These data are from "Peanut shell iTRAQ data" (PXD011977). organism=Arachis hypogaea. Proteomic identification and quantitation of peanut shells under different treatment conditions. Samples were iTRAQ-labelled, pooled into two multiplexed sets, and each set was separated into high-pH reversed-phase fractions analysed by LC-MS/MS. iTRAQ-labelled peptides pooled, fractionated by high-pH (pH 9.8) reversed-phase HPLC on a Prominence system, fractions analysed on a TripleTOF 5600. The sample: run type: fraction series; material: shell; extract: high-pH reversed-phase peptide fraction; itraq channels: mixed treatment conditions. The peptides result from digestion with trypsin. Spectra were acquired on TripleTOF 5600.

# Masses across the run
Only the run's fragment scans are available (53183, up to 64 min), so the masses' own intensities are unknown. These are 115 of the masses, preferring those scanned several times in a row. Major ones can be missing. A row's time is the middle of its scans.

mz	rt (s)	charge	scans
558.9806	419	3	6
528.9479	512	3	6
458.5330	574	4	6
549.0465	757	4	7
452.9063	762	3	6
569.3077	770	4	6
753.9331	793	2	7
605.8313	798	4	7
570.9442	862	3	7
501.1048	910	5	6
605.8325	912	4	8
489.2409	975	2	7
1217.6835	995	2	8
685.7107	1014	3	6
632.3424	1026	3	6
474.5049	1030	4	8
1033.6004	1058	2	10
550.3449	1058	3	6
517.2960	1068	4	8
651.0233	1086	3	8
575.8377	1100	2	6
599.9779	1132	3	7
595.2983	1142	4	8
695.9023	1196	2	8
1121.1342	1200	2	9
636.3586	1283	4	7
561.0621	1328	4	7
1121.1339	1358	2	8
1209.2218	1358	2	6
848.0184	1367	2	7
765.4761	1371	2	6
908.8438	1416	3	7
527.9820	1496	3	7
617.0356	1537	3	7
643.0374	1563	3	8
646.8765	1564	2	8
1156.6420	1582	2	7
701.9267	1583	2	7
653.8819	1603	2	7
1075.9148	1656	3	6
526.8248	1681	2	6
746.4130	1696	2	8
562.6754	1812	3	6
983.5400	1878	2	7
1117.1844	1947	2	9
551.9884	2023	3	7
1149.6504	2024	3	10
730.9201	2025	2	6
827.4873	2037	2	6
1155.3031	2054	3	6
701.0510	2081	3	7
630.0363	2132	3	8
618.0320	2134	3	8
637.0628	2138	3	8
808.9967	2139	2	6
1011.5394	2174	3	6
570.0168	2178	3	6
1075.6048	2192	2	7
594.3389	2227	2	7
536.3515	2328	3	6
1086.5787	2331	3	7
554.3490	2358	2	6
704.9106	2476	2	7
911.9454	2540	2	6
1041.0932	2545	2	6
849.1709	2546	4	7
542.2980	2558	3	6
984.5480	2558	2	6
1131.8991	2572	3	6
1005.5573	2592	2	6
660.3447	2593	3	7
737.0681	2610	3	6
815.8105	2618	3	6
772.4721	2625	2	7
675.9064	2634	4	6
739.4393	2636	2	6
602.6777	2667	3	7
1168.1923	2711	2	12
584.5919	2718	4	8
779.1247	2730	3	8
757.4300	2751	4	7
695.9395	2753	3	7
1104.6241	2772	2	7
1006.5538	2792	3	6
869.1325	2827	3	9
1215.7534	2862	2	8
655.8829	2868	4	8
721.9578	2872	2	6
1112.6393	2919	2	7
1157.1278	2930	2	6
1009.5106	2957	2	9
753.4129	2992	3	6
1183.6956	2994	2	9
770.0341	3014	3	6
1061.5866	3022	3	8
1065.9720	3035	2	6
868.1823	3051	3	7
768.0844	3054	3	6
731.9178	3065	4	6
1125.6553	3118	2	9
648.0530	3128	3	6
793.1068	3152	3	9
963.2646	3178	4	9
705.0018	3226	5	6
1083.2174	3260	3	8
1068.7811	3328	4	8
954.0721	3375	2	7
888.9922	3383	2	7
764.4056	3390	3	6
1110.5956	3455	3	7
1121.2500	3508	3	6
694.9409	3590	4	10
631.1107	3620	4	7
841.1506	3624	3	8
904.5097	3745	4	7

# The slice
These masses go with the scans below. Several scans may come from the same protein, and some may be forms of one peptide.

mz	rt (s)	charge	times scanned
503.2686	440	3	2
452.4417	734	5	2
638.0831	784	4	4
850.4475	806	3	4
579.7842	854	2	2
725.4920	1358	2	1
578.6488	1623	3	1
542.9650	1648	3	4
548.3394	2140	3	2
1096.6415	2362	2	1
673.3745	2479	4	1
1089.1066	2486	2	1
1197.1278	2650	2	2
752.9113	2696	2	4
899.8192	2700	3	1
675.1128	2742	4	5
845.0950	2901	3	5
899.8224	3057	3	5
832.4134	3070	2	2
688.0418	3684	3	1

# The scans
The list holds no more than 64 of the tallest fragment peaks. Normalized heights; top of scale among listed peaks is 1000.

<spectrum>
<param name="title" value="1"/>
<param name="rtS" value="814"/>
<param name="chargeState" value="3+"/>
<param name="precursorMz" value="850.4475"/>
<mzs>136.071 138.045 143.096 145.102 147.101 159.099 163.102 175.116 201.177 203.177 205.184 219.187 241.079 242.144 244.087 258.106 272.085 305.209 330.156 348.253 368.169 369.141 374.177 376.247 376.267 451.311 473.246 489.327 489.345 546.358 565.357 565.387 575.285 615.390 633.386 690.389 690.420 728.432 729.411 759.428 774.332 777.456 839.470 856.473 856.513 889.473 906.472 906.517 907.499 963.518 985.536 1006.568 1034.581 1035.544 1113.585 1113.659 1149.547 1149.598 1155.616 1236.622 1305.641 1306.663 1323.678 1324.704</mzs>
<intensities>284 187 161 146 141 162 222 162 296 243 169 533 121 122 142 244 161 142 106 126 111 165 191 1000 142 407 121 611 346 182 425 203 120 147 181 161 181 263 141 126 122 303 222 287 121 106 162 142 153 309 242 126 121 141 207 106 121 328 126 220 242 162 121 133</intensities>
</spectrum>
Match: (+304.21)-AIGSGSEGADSSLQEQYNK(+304.21)
Estimated probability: 99%
From: Proteasome alpha-type subunits domain-containing protein (Ahy_B09g099764, A0A444XVQ8)
Assignments: 258.106 is int QE; 348.253 is a1; 376.247 is b1; 451.311 is y1; 489.327 is b2; 546.358 is b3; 565.357 is y2; 633.386 is b4; 690.420 is b5; 728.432 is y3; 759.428 is b6-H2O; 777.456 is b6; 839.470 is y4-NH3; 856.473 is y4; 906.472 is b7; 963.518 is b8; 985.536 is y5; 1113.585 is y6; 1149.547 is b10; 1236.622 is b11; 1305.641 is b12-H2O

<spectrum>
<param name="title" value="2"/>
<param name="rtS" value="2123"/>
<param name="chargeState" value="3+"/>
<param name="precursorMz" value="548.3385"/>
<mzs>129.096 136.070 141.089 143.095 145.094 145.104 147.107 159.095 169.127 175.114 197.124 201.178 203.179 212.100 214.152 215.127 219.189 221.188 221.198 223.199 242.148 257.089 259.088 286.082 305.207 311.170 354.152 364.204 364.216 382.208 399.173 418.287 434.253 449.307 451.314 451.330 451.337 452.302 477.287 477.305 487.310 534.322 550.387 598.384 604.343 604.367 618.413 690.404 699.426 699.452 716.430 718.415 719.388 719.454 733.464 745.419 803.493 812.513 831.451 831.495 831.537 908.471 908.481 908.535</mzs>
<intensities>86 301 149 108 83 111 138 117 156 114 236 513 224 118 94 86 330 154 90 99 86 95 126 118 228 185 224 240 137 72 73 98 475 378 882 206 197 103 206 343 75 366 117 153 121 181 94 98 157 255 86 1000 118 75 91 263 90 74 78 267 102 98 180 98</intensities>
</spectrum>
Match: (+304.21)-ELGNILTFK(+304.21)
Estimated probability: 99%
From: NAD(P)-binding domain-containing protein (Ahy_B03g061681, A0A444ZRI4)
Assignments: 434.253 is b1; 451.314 is y1; 598.384 is y2; 604.367 is b3; 690.404 is a4; 699.426 is y3; 718.415 is b4; 803.493 is a5; 812.513 is y4; 831.495 is b5

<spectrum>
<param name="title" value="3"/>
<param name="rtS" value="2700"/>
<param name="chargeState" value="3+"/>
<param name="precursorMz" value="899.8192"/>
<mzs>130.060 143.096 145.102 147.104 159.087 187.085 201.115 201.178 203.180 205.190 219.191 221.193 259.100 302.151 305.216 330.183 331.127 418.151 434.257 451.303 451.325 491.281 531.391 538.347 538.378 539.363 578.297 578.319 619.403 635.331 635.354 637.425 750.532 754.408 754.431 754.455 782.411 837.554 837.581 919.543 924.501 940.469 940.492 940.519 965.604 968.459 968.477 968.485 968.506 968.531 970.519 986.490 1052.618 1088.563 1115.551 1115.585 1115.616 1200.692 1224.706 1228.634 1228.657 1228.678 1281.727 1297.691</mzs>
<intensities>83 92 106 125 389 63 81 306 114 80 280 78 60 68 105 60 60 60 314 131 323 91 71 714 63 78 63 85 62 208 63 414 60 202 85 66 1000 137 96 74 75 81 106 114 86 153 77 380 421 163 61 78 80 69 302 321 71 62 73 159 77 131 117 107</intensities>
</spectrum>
Match: (+304.21)-EGSGFWFLSTGGDSQSLVSK(+304.21)
Estimated probability: 99%
From: Uncharacterized protein (Ahy_B05g074348, A0A444YYM3)
Assignments: 305.216 is whole tag; 331.127 is int DSQ; 434.257 is b1; 451.325 is y1; 491.281 is b2; 538.347 is y2; 578.319 is b3; 619.403 is y3-H2O; 635.331 is b4; 637.425 is y3; 754.408 is a5; 782.411 is b5; 940.492 is a6; 965.604 is y6; 968.477 is b6; 1052.618 is y7; 1115.551 is b7; 1228.634 is b8

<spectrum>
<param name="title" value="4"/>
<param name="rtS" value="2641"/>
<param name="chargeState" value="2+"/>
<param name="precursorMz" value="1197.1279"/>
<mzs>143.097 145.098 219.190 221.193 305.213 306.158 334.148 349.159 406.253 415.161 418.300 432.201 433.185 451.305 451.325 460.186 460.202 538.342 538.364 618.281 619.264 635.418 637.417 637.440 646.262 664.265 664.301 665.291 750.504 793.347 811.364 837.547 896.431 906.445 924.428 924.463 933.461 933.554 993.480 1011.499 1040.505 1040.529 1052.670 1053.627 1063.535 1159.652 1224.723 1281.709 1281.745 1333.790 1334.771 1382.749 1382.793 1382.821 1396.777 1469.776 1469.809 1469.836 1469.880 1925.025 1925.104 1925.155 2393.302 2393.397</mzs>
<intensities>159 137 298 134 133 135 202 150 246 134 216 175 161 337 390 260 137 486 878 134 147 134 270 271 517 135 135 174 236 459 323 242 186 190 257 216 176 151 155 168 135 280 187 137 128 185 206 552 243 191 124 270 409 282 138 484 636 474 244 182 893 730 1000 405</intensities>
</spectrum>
Relative to scan 3, the neutral mass is about 304.19 Da lighter. Shared peaks include scan 3's y1, y2 and y3. Moved by the same mass: scan 3's b8 to 924.428.
Match: EGSGFWFLSTGGDSQSLVSK(+304.21)
Estimated probability: 90%
From: Uncharacterized protein (Ahy_B05g074348, A0A444YYM3)
Assignments: 305.213 is whole tag; 451.325 is y1; 460.186 is b5-H2O; 538.342 is y2; 637.417 is y3; 646.262 is b6-H2O; 664.265 is b6; 750.504 is y4; 837.547 is y5; 896.431 is a8; 924.428 is b8; 1281.709 is y10; 1382.749 is y11; 1469.776 is y12

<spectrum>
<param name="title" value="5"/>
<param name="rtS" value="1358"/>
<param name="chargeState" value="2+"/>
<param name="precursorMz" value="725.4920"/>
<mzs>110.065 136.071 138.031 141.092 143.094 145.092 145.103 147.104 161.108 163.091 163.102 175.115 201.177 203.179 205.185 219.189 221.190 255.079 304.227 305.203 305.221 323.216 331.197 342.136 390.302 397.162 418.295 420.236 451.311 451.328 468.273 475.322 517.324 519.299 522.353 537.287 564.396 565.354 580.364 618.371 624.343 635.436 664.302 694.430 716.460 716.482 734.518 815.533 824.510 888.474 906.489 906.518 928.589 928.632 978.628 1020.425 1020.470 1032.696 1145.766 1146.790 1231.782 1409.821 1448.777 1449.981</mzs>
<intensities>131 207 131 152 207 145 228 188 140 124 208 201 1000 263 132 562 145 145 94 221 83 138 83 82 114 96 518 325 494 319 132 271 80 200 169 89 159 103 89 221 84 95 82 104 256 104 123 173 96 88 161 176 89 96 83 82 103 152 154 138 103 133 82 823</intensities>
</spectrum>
Match: (+304.21)-LGLQVIAK(+304.21)
Estimated probability: 95%
From: Acetoacetyl-coenzyme A thiolase (ACAT, A0A0R4UZT6)
Assignments: 390.302 is a1; 418.295 is b1; 451.311 is y1; 475.322 is b2; 522.353 is y2; 635.436 is y3; 716.460 is b4; 716.482 is p-H2O++; 734.518 is y4; 815.533 is b5

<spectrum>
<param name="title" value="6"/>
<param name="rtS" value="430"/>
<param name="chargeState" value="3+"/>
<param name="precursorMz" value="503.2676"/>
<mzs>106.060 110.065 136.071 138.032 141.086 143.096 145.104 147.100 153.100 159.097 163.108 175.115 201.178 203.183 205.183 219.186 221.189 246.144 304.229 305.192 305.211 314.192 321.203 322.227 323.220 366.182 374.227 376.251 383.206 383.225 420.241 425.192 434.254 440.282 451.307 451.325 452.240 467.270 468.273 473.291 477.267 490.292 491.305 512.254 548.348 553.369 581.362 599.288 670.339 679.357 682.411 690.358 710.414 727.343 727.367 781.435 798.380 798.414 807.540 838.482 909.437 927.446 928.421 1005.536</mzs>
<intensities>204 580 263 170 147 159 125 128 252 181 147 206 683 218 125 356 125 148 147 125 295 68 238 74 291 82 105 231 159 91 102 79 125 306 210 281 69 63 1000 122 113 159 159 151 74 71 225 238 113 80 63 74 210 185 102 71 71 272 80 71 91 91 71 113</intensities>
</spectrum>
Match: (+304.21)-YIEAGASEHAR
Estimated probability: 99%
From: H(+)-exporting diphosphatase (Ahy_A09g046664, A0A445BQJ6)
Assignments: 305.211 is whole tag; 366.182 is y3-NH3; 440.282 is a1; 468.273 is b1; 512.254 is y4; 553.369 is a2; 581.362 is b2; 599.288 is y5; 682.411 is a3; 710.414 is b3; 727.343 is y7; 781.435 is b4; 798.380 is y8

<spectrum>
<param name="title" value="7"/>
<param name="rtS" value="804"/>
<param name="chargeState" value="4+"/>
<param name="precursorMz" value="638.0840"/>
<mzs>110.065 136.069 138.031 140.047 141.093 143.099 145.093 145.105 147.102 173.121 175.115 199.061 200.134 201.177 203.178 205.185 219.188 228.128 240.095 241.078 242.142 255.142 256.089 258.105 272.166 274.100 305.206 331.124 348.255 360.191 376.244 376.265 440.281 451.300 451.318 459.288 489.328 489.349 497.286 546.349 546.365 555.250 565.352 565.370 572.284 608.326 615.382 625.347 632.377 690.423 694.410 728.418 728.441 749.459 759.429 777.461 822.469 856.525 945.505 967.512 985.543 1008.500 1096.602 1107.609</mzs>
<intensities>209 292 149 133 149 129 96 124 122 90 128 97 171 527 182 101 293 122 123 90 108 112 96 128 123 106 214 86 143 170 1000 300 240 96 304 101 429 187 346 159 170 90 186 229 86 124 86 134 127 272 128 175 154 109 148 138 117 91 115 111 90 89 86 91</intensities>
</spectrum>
Same neutral mass as scan 1, in a different charge state and at about the same time. The peaks in common include that scan's b1, b2, b3, y1, y2, y3 and y5.
Match: (+304.21)-AIGSGSEGADSSLQEQYNK(+304.21)
Estimated probability: 90%
From: Proteasome alpha-type subunits domain-containing protein (Ahy_B09g099764, A0A444XVQ8)
Assignments: 240.095 is int EGA-H2O; 256.089 is int GSE-H2O; 258.105 is int EGA; 274.100 is int GSE; 331.124 is int GSEG; 348.255 is a1; 376.244 is b1; 451.318 is y1; 489.328 is b2; 546.349 is b3; 565.370 is y2; 615.382 is b4-H2O; 728.418 is y3; 759.429 is b6-H2O; 945.505 is b8-H2O; 967.512 is y5-H2O; 985.543 is y5

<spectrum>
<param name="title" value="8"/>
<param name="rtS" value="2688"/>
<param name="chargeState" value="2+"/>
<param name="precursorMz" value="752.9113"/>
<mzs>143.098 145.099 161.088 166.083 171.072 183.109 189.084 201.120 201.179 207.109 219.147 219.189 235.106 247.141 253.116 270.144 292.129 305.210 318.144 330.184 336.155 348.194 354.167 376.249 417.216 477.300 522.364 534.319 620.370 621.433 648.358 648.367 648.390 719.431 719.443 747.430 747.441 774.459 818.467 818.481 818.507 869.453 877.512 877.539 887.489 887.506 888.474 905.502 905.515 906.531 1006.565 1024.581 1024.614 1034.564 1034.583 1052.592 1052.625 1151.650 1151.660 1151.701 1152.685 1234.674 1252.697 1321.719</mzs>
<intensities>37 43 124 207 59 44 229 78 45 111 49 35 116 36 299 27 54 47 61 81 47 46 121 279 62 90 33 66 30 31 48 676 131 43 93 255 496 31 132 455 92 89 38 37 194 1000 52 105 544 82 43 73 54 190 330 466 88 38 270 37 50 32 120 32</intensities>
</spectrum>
Match: (+304.21)-ATGNVASFVTSF
Estimated probability: 99%
From: Legume lectin domain-containing protein (Ahy_A09g041435, A0A445BCS5)
Assignments: 235.106 is y2-H2O; 253.116 is y2; 330.184 is int FVT-H2O; 336.155 is y3-H2O; 348.194 is int FVT; 354.167 is y3; 376.249 is b1; 477.300 is b2; 534.319 is b3; 620.370 is a4; 648.358 is b4; 719.431 is a5; 747.430 is b5; 818.467 is b6; 887.489 is b7-H2O; 888.474 is b7-NH3; 905.502 is b7; 1034.564 is b8-H2O; 1151.650 is b9; 1234.674 is b10-H2O; 1252.697 is b10; 1321.719 is b11-H2O

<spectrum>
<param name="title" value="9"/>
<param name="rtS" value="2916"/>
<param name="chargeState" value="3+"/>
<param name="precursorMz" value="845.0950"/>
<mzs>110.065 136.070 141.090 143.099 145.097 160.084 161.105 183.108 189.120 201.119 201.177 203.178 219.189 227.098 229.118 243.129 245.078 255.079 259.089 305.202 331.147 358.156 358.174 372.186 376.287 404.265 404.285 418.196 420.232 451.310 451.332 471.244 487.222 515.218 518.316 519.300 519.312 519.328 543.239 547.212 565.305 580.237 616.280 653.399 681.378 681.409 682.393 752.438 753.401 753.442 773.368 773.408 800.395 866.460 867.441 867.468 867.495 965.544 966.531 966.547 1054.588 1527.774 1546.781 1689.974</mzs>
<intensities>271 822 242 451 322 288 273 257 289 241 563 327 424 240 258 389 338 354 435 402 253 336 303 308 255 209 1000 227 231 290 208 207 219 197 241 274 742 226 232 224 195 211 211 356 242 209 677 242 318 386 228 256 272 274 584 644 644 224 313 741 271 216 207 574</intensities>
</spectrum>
Match: (+304.21)-VNYAN(+0.98)VSTNNYALDEIEEVA
Estimated probability: 20%
Next best: (+304.21)-VN(+0.98)YANVSTNNYALDEIEEVA (15%)
Positional isomers that this scan does not fully resolve.
From: Photosystem I reaction center subunit IV A (Ahy_A02g008241, A0A445EE04), if the peptide is right
Assignments (best match): 189.120 is y2; 376.287 is a1; 404.285 is b1; 518.316 is b2; 653.399 is a3; 681.378 is b3; 752.438 is b4; 867.441 is b5; 966.531 is b6

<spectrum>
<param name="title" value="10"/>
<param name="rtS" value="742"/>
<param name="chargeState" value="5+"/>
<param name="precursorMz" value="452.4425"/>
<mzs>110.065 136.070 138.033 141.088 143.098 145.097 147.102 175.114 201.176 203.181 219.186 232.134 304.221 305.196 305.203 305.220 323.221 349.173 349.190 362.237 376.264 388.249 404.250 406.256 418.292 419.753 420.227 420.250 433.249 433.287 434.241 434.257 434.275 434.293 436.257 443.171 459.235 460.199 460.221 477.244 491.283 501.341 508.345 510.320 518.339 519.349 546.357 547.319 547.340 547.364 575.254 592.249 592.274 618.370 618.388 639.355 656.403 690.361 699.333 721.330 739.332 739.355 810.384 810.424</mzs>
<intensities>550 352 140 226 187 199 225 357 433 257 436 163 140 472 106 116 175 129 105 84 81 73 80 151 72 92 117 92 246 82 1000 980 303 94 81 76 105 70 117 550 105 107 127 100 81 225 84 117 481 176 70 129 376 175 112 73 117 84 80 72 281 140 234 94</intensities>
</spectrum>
Match: no reliable match

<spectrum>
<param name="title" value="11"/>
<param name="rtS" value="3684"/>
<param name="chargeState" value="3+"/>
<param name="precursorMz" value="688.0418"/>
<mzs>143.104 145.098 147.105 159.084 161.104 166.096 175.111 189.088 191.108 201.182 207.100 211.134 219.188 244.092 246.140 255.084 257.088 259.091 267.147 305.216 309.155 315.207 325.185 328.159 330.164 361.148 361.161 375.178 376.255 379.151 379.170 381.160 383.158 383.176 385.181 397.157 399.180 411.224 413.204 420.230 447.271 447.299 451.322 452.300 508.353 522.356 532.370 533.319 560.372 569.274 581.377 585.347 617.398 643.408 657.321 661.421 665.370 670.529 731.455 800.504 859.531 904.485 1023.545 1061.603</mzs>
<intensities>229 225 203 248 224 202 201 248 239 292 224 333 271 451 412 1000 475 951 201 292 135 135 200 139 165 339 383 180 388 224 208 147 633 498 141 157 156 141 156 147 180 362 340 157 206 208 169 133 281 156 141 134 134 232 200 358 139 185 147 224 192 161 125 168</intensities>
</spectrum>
Match: unknown

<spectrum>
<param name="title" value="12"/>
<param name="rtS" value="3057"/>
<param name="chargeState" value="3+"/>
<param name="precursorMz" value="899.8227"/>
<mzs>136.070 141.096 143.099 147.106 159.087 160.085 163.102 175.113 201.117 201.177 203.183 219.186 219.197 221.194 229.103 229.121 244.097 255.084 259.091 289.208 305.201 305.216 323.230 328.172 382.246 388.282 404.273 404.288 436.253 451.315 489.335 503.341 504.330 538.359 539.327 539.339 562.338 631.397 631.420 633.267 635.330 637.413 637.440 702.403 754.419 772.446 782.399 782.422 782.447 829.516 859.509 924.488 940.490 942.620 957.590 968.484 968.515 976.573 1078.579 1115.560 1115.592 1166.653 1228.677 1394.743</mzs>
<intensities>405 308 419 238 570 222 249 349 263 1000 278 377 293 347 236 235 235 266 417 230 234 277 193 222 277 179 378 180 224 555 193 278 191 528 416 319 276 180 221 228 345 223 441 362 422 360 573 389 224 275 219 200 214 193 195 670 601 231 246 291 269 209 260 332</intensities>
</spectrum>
Same precursor as scan 3, but 6 min later. The peaks in common include that scan's b4, b5, b6, b7, y1, y2 and y3.
Match: (+304.21)-EGSGFWFLSTGGDSQSLVSK(+304.21)
Estimated probability: 90%
From: Uncharacterized protein (Ahy_B05g074348, A0A444YYM3)
Assignments: 451.315 is y1; 538.359 is y2; 635.330 is b4; 637.413 is y3; 782.399 is b5; 940.490 is a6; 968.484 is b6; 1115.560 is b7

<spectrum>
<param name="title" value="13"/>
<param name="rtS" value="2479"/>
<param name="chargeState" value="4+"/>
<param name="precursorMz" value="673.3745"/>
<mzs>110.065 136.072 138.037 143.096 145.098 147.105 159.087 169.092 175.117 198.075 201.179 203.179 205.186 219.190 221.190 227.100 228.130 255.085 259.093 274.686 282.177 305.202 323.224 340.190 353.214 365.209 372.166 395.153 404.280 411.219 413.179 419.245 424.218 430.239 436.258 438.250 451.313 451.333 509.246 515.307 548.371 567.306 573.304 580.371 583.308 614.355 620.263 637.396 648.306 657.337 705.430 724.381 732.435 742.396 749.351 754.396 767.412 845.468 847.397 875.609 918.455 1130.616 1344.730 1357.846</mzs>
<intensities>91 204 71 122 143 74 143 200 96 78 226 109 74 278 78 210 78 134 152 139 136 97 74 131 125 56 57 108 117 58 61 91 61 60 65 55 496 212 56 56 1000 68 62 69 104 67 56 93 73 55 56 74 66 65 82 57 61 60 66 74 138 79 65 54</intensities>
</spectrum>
Match: VAGYADAAQAPELFTTAPALAIPK(+304.21)
Estimated probability: 60%
From: Acetoacetyl-coenzyme A thiolase (ACAT, A0A0R4UZT6), if the peptide is right
Assignments: 136.072 is Imm-Y; 228.130 is b3; 274.686 is y2++; 282.177 is int PAL; 353.214 is int APAL; 411.219 is int APEL; 451.313 is y1; 548.371 is y2; 648.306 is b7; 847.397 is b9

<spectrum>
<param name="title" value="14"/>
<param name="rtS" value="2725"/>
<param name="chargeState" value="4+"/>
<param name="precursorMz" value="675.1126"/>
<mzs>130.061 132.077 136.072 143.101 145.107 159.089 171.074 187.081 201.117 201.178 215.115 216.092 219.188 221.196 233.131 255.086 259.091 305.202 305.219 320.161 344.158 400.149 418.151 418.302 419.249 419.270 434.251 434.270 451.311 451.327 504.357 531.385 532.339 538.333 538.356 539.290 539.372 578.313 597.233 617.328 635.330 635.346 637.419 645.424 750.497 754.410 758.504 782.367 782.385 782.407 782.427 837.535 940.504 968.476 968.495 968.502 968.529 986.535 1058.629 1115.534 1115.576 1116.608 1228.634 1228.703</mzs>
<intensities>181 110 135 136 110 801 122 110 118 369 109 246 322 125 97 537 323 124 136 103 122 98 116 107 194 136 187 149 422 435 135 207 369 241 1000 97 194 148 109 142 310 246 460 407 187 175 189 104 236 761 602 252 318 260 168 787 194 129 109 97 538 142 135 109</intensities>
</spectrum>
Same neutral mass as scan 3, in a different charge state and at about the same time. The peaks in common include scan 3's b3, b4, b5, b6, b7, b8, y2 and y3.
Match: (+304.21)-EGSGFWFLSTGGDSQSLVSK(+304.21)
Estimated probability: 99%
From: Uncharacterized protein (Ahy_B05g074348, A0A444YYM3)
Assignments: 419.270 is y5++; 434.251 is b1; 451.311 is y1; 538.356 is y2; 578.313 is b3; 617.328 is b4-H2O; 635.330 is b4; 637.419 is y3; 750.497 is y4; 782.407 is b5; 837.535 is y5; 968.476 is b6; 1115.534 is b7; 1228.634 is b8

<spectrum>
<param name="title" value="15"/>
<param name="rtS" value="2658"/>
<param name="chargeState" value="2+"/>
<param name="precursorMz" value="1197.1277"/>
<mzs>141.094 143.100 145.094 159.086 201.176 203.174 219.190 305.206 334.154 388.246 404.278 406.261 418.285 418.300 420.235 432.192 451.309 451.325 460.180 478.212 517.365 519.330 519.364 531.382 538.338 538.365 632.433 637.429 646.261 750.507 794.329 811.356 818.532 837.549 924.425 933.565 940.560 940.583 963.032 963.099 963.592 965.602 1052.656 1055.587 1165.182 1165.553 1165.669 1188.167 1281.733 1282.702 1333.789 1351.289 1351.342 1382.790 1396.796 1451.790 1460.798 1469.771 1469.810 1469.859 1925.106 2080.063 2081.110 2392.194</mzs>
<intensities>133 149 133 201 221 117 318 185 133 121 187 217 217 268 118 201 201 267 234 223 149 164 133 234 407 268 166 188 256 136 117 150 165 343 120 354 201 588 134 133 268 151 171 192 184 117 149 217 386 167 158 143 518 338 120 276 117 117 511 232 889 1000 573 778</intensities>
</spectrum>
Same precursor as scan 4 and at about the same time. The peaks in common include that scan's b8, y1, y3, y4, y5, y10 and y12.
Match: EGSGFWFLSTGGDSQSLVSK(+304.21)
Estimated probability: 90%
From: Uncharacterized protein (Ahy_B05g074348, A0A444YYM3)
Assignments: 451.325 is y1; 460.180 is b5-H2O; 538.365 is y2; 637.429 is y3; 646.261 is b6-H2O; 750.507 is y4; 811.356 is b7; 837.549 is y5; 924.425 is b8; 965.602 is y6; 1052.656 is y7; 1281.733 is y10; 1451.790 is y12-H2O; 1469.771 is y12

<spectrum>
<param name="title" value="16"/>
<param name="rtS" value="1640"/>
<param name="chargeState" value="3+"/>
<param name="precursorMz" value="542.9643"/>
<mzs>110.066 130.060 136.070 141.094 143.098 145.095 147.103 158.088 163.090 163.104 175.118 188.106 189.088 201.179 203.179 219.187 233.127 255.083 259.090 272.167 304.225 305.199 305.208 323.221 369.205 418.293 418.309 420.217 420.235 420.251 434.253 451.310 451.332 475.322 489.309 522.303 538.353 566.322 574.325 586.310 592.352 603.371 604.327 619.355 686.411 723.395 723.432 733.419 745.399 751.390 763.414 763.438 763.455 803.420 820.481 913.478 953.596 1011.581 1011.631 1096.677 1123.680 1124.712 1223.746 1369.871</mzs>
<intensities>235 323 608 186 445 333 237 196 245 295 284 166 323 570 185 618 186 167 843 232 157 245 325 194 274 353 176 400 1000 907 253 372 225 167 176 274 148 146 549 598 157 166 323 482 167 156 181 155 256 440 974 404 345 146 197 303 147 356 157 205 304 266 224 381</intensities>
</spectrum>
Match: (+304.21)-DPSFIGSPVTFR
Estimated probability: 99%
From: Uncharacterized protein (Ahy_B05g074348, A0A444YYM3)
Assignments: 175.118 is y1; 420.235 is b1; 522.303 is y4; 586.310 is b3-H2O; 604.327 is b3; 619.355 is y5; 723.395 is a4; 745.399 is y7-H2O; 751.390 is b4; 763.414 is y7

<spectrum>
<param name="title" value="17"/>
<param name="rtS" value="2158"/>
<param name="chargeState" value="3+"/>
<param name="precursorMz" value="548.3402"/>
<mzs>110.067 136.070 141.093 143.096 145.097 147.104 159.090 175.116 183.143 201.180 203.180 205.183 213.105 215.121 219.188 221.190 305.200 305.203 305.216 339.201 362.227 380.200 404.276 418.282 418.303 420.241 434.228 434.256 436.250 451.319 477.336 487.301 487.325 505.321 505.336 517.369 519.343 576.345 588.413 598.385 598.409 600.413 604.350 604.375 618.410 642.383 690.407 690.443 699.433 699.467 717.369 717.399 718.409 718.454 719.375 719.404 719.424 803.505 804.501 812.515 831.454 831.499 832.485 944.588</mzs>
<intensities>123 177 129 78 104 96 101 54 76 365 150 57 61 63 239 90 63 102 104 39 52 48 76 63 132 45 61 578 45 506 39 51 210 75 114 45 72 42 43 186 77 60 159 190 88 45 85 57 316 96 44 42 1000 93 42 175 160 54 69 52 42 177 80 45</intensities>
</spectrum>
Same precursor as scan 2. The peaks in common include scan 2's b1, b4, b5, y1, y2, y3 and y4.
Match: (+304.21)-ELGNILTFK(+304.21)
Estimated probability: 99%
From: NAD(P)-binding domain-containing protein (Ahy_B03g061681, A0A444ZRI4)
Assignments: 434.256 is b1; 451.319 is y1; 519.343 is a2; 598.385 is y2; 604.350 is b3; 690.407 is a4; 699.433 is y3; 718.409 is b4; 812.515 is y4; 831.499 is b5; 944.588 is b6

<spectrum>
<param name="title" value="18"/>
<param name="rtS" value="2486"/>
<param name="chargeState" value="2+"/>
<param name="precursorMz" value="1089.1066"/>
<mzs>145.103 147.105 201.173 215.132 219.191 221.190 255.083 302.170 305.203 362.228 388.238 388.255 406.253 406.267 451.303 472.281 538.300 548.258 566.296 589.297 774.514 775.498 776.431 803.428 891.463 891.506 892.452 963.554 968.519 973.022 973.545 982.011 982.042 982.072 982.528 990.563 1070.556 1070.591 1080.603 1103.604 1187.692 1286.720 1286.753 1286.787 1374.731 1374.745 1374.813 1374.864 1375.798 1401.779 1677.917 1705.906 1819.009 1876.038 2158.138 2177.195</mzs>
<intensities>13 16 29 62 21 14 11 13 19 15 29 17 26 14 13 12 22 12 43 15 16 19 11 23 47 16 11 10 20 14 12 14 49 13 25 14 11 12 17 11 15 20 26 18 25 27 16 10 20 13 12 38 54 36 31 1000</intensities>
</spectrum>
Match: (+304.21)-TC(+57.02)PLDVIRDPSFIGSPV
Estimated probability: 90%
From: Uncharacterized protein (Ahy_B05g074348, A0A444YYM3)
Assignments: 302.170 is y3; 406.267 is b1; 472.281 is y5; 538.300 is a2; 566.296 is b2; 776.431 is b4; 803.428 is y8; 891.463 is b5; 973.022 is b15-H2O++; 982.011 is b15++; 1103.604 is b7; 1286.720 is y12; 1374.731 is b9; 1705.906 is b12; 1819.009 is b13; 1876.038 is b14

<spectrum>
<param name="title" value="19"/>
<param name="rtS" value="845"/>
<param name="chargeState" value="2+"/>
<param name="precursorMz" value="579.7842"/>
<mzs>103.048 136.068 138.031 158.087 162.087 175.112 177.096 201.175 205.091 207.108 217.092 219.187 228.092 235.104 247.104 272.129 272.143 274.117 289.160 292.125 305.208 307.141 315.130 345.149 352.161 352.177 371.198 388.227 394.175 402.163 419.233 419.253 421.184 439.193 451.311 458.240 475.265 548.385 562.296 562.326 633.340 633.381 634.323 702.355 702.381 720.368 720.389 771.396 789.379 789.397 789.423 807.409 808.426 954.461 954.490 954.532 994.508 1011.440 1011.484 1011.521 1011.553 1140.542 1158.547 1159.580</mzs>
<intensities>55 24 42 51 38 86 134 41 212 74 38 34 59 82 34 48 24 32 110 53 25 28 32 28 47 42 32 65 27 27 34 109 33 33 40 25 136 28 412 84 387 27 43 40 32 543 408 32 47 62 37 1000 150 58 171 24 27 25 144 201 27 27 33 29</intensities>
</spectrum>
Match: FGFSSASSVGGR
Estimated probability: 99%
From: Legume lectin domain-containing protein (Ahy_A09g041435, A0A445BCS5)
Assignments: 289.160 is y3; 352.161 is b3; 352.177 is y8-NH3++; 371.198 is y4-NH3; 388.227 is y4; 421.184 is b4-H2O; 439.193 is b4; 458.240 is y5-NH3; 475.265 is y5; 562.296 is y6; 633.340 is y7; 702.355 is y8-H2O; 720.368 is y8; 789.379 is y9-H2O; 807.409 is y9; 954.461 is y10; 1011.484 is y11; 1158.547 is p

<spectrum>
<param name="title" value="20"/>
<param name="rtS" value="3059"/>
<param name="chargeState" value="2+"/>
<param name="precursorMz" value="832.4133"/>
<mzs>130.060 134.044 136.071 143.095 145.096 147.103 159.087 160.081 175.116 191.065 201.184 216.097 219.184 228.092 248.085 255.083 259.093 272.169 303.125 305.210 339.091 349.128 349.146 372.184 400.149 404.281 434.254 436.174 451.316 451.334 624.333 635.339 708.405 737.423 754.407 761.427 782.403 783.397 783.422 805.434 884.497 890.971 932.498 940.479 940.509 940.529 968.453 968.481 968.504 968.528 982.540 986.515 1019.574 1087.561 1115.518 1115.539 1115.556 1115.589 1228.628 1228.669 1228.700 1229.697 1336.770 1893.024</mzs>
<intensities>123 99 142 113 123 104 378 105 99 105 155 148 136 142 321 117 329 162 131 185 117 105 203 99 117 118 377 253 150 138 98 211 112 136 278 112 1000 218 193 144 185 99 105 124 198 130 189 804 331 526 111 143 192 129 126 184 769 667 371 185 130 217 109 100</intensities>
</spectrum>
Against scan 14, the neutral mass is about 1033.61 Da lighter. Recurring here: that scan's b1, b4, b5, b6, b7 and b8.
Match: (+304.21)-EGSGFWFLSTGGD
Estimated probability: 99%
From: Uncharacterized protein (Ahy_B05g074348, A0A444YYM3)
Assignments: 134.044 is y1; 191.065 is y2; 216.097 is int TGG; 248.085 is y3; 305.210 is whole tag; 434.254 is b1; 436.174 is y5; 635.339 is b4; 754.407 is a5; 782.403 is b5; 940.479 is a6; 968.481 is b6; 1115.539 is b7; 1228.628 is b8

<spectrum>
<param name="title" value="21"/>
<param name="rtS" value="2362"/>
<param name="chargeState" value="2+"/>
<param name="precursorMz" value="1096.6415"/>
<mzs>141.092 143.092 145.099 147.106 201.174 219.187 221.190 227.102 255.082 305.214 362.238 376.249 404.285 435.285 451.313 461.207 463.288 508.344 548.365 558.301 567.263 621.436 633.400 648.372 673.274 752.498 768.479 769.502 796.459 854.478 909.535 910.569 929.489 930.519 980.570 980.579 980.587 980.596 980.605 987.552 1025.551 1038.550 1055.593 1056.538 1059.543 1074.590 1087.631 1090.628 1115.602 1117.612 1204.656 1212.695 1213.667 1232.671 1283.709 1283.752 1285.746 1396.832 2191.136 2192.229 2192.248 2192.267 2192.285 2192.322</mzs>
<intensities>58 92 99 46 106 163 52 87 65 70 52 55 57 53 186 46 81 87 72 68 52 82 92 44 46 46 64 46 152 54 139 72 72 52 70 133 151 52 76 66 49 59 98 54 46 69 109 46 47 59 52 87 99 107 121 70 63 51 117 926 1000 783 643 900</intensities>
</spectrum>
Match: (+304.21)-GTLGYLAPEYAMLGK(+304.21)
Estimated probability: 90%
From: Protein kinase domain-containing protein (Ahy_A07g037393, A0A445CIL9)
Assignments: 305.214 is whole tag; 362.238 is b1; 435.285 is a2; 451.313 is y1; 463.288 is b2; 508.344 is y2; 548.365 is a3; 558.301 is y7++; 621.436 is y3; 633.400 is b4; 796.459 is b5; 909.535 is b6; 980.570 is b7; 1087.631 is p-H2O++; 1115.602 is y7; 1283.709 is y9; 2192.248 is p

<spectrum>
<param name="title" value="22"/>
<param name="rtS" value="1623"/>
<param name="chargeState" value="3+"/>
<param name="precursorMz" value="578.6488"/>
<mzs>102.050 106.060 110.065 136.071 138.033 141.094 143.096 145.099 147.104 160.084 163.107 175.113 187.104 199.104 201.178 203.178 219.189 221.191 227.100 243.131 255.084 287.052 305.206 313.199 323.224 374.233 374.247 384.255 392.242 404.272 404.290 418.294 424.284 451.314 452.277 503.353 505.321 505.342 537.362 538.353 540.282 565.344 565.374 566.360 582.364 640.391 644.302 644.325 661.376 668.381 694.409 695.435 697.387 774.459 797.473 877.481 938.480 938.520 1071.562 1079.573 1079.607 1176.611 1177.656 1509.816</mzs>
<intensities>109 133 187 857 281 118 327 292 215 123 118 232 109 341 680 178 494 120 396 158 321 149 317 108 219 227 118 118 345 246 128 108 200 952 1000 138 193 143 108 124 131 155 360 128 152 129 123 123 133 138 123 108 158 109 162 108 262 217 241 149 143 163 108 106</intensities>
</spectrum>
Match: (+304.21)-FLEEDVDMK(+304.21)
Estimated probability: 99%
From: Cytochrome P450 98A2 (Ahy_B06g083600, A0A444YQB3)
Assignments: 424.284 is a1; 451.314 is y1; 452.277 is b1; 537.362 is a2; 565.374 is b2; 582.364 is y2; 694.409 is b3; 697.387 is y3; 938.480 is b5

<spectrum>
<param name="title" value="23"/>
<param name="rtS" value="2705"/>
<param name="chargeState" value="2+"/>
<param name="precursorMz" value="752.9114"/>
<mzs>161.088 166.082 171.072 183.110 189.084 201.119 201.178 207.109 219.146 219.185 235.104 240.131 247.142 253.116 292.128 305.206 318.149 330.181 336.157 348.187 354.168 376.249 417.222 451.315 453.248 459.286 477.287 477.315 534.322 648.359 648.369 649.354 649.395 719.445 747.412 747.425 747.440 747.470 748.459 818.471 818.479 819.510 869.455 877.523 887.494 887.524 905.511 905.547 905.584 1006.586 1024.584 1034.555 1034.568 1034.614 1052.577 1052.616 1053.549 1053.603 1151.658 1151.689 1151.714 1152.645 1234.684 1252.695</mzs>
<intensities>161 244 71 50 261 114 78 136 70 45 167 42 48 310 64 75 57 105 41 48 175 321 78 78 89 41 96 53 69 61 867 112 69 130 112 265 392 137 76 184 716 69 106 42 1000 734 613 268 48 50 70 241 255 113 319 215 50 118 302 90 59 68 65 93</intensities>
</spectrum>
Same precursor as scan 8 and at about the same time. Shared peaks include that scan's b4, b5, b6, b7, b9, b10, y2 and y3.
Match: (+304.21)-ATGNVASFVTSF
Estimated probability: 99%
From: Legume lectin domain-containing protein (Ahy_A09g041435, A0A445BCS5)
Assignments: 235.104 is y2-H2O; 253.116 is y2; 336.157 is y3-H2O; 354.168 is y3; 376.249 is b1; 459.286 is b2-H2O; 534.322 is b3; 648.359 is b4; 747.425 is b5; 818.471 is b6; 887.494 is b7-H2O; 905.511 is b7; 1024.584 is a8; 1034.555 is b8-H2O; 1052.577 is b8; 1151.658 is b9; 1234.684 is b10-H2O; 1252.695 is b10

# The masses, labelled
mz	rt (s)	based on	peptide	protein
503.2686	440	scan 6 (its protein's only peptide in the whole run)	(+304.21)-YIEAGASEHAR	H(+)-exporting diphosphatase (A0A445BQJ6) (rests on one peptide)
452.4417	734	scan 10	not assigned	-
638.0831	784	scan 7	(+304.21)-AIGSGSEGADSSLQEQYNK(+304.21)	Proteasome alpha-type subunits domain-containing protein (A0A444XVQ8)
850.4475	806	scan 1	(+304.21)-AIGSGSEGADSSLQEQYNK(+304.21)	Proteasome alpha-type subunits domain-containing protein (A0A444XVQ8)
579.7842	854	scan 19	FGFSSASSVGGR	Legume lectin domain-containing protein (A0A445BCS5)
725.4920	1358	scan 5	(+304.21)-LGLQVIAK(+304.21)	ACAT
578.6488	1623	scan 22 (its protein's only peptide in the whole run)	(+304.21)-FLEEDVDMK(+304.21)	Cytochrome P450 98A2 (A0A444YQB3) (rests on one peptide)
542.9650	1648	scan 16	(+304.21)-DPSFIGSPVTFR	Uncharacterized protein (A0A444YYM3)
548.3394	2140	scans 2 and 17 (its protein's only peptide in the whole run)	(+304.21)-ELGNILTFK(+304.21)	NAD(P)-binding domain-containing protein (A0A444ZRI4) (rests on one peptide)
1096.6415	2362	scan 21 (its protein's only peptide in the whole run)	(+304.21)-GTLGYLAPEYAMLGK(+304.21)	Protein kinase domain-containing protein (A0A445CIL9) (rests on one peptide)
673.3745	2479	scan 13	VAGYADAAQAPELFTTAPALAIPK(+304.21) (uncertain)	ACAT, if the peptide is right
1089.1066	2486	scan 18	(+304.21)-TC(+57.02)PLDVIRDPSFIGSPV	Uncharacterized protein (A0A444YYM3)
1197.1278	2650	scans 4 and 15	EGSGFWFLSTGGDSQSLVSK(+304.21)	Uncharacterized protein (A0A444YYM3)
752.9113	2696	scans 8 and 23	(+304.21)-ATGNVASFVTSF	Legume lectin domain-containing protein (A0A445BCS5)
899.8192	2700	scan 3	(+304.21)-EGSGFWFLSTGGDSQSLVSK(+304.21)	Uncharacterized protein (A0A444YYM3)
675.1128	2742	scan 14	(+304.21)-EGSGFWFLSTGGDSQSLVSK(+304.21)	Uncharacterized protein (A0A444YYM3)
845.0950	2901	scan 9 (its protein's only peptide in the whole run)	(+304.21)-VNYAN(+0.98)VSTNNYALDEIEEVA (only a guess)	Photosystem I reaction center subunit IV A (A0A445EE04), if the peptide is right (rests on one peptide)
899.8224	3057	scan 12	(+304.21)-EGSGFWFLSTGGDSQSLVSK(+304.21)	Uncharacterized protein (A0A444YYM3)
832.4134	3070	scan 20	(+304.21)-EGSGFWFLSTGGD	Uncharacterized protein (A0A444YYM3)
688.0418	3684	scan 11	not assigned	-

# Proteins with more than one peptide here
- Scans 3, 4, 12, 14, 15, 16, 18 and 20: 4 peptides of Uncharacterized protein (Ahy_B05g074348, A0A444YYM3). These scans cover residues 65-84 and 118-137 of its 210 residues.
- Scans 8, 19 and 23: 2 peptides of Legume lectin domain-containing protein (Ahy_A09g041435, A0A445BCS5). These scans cover residues 370-381 and 515-526 of its 558 residues.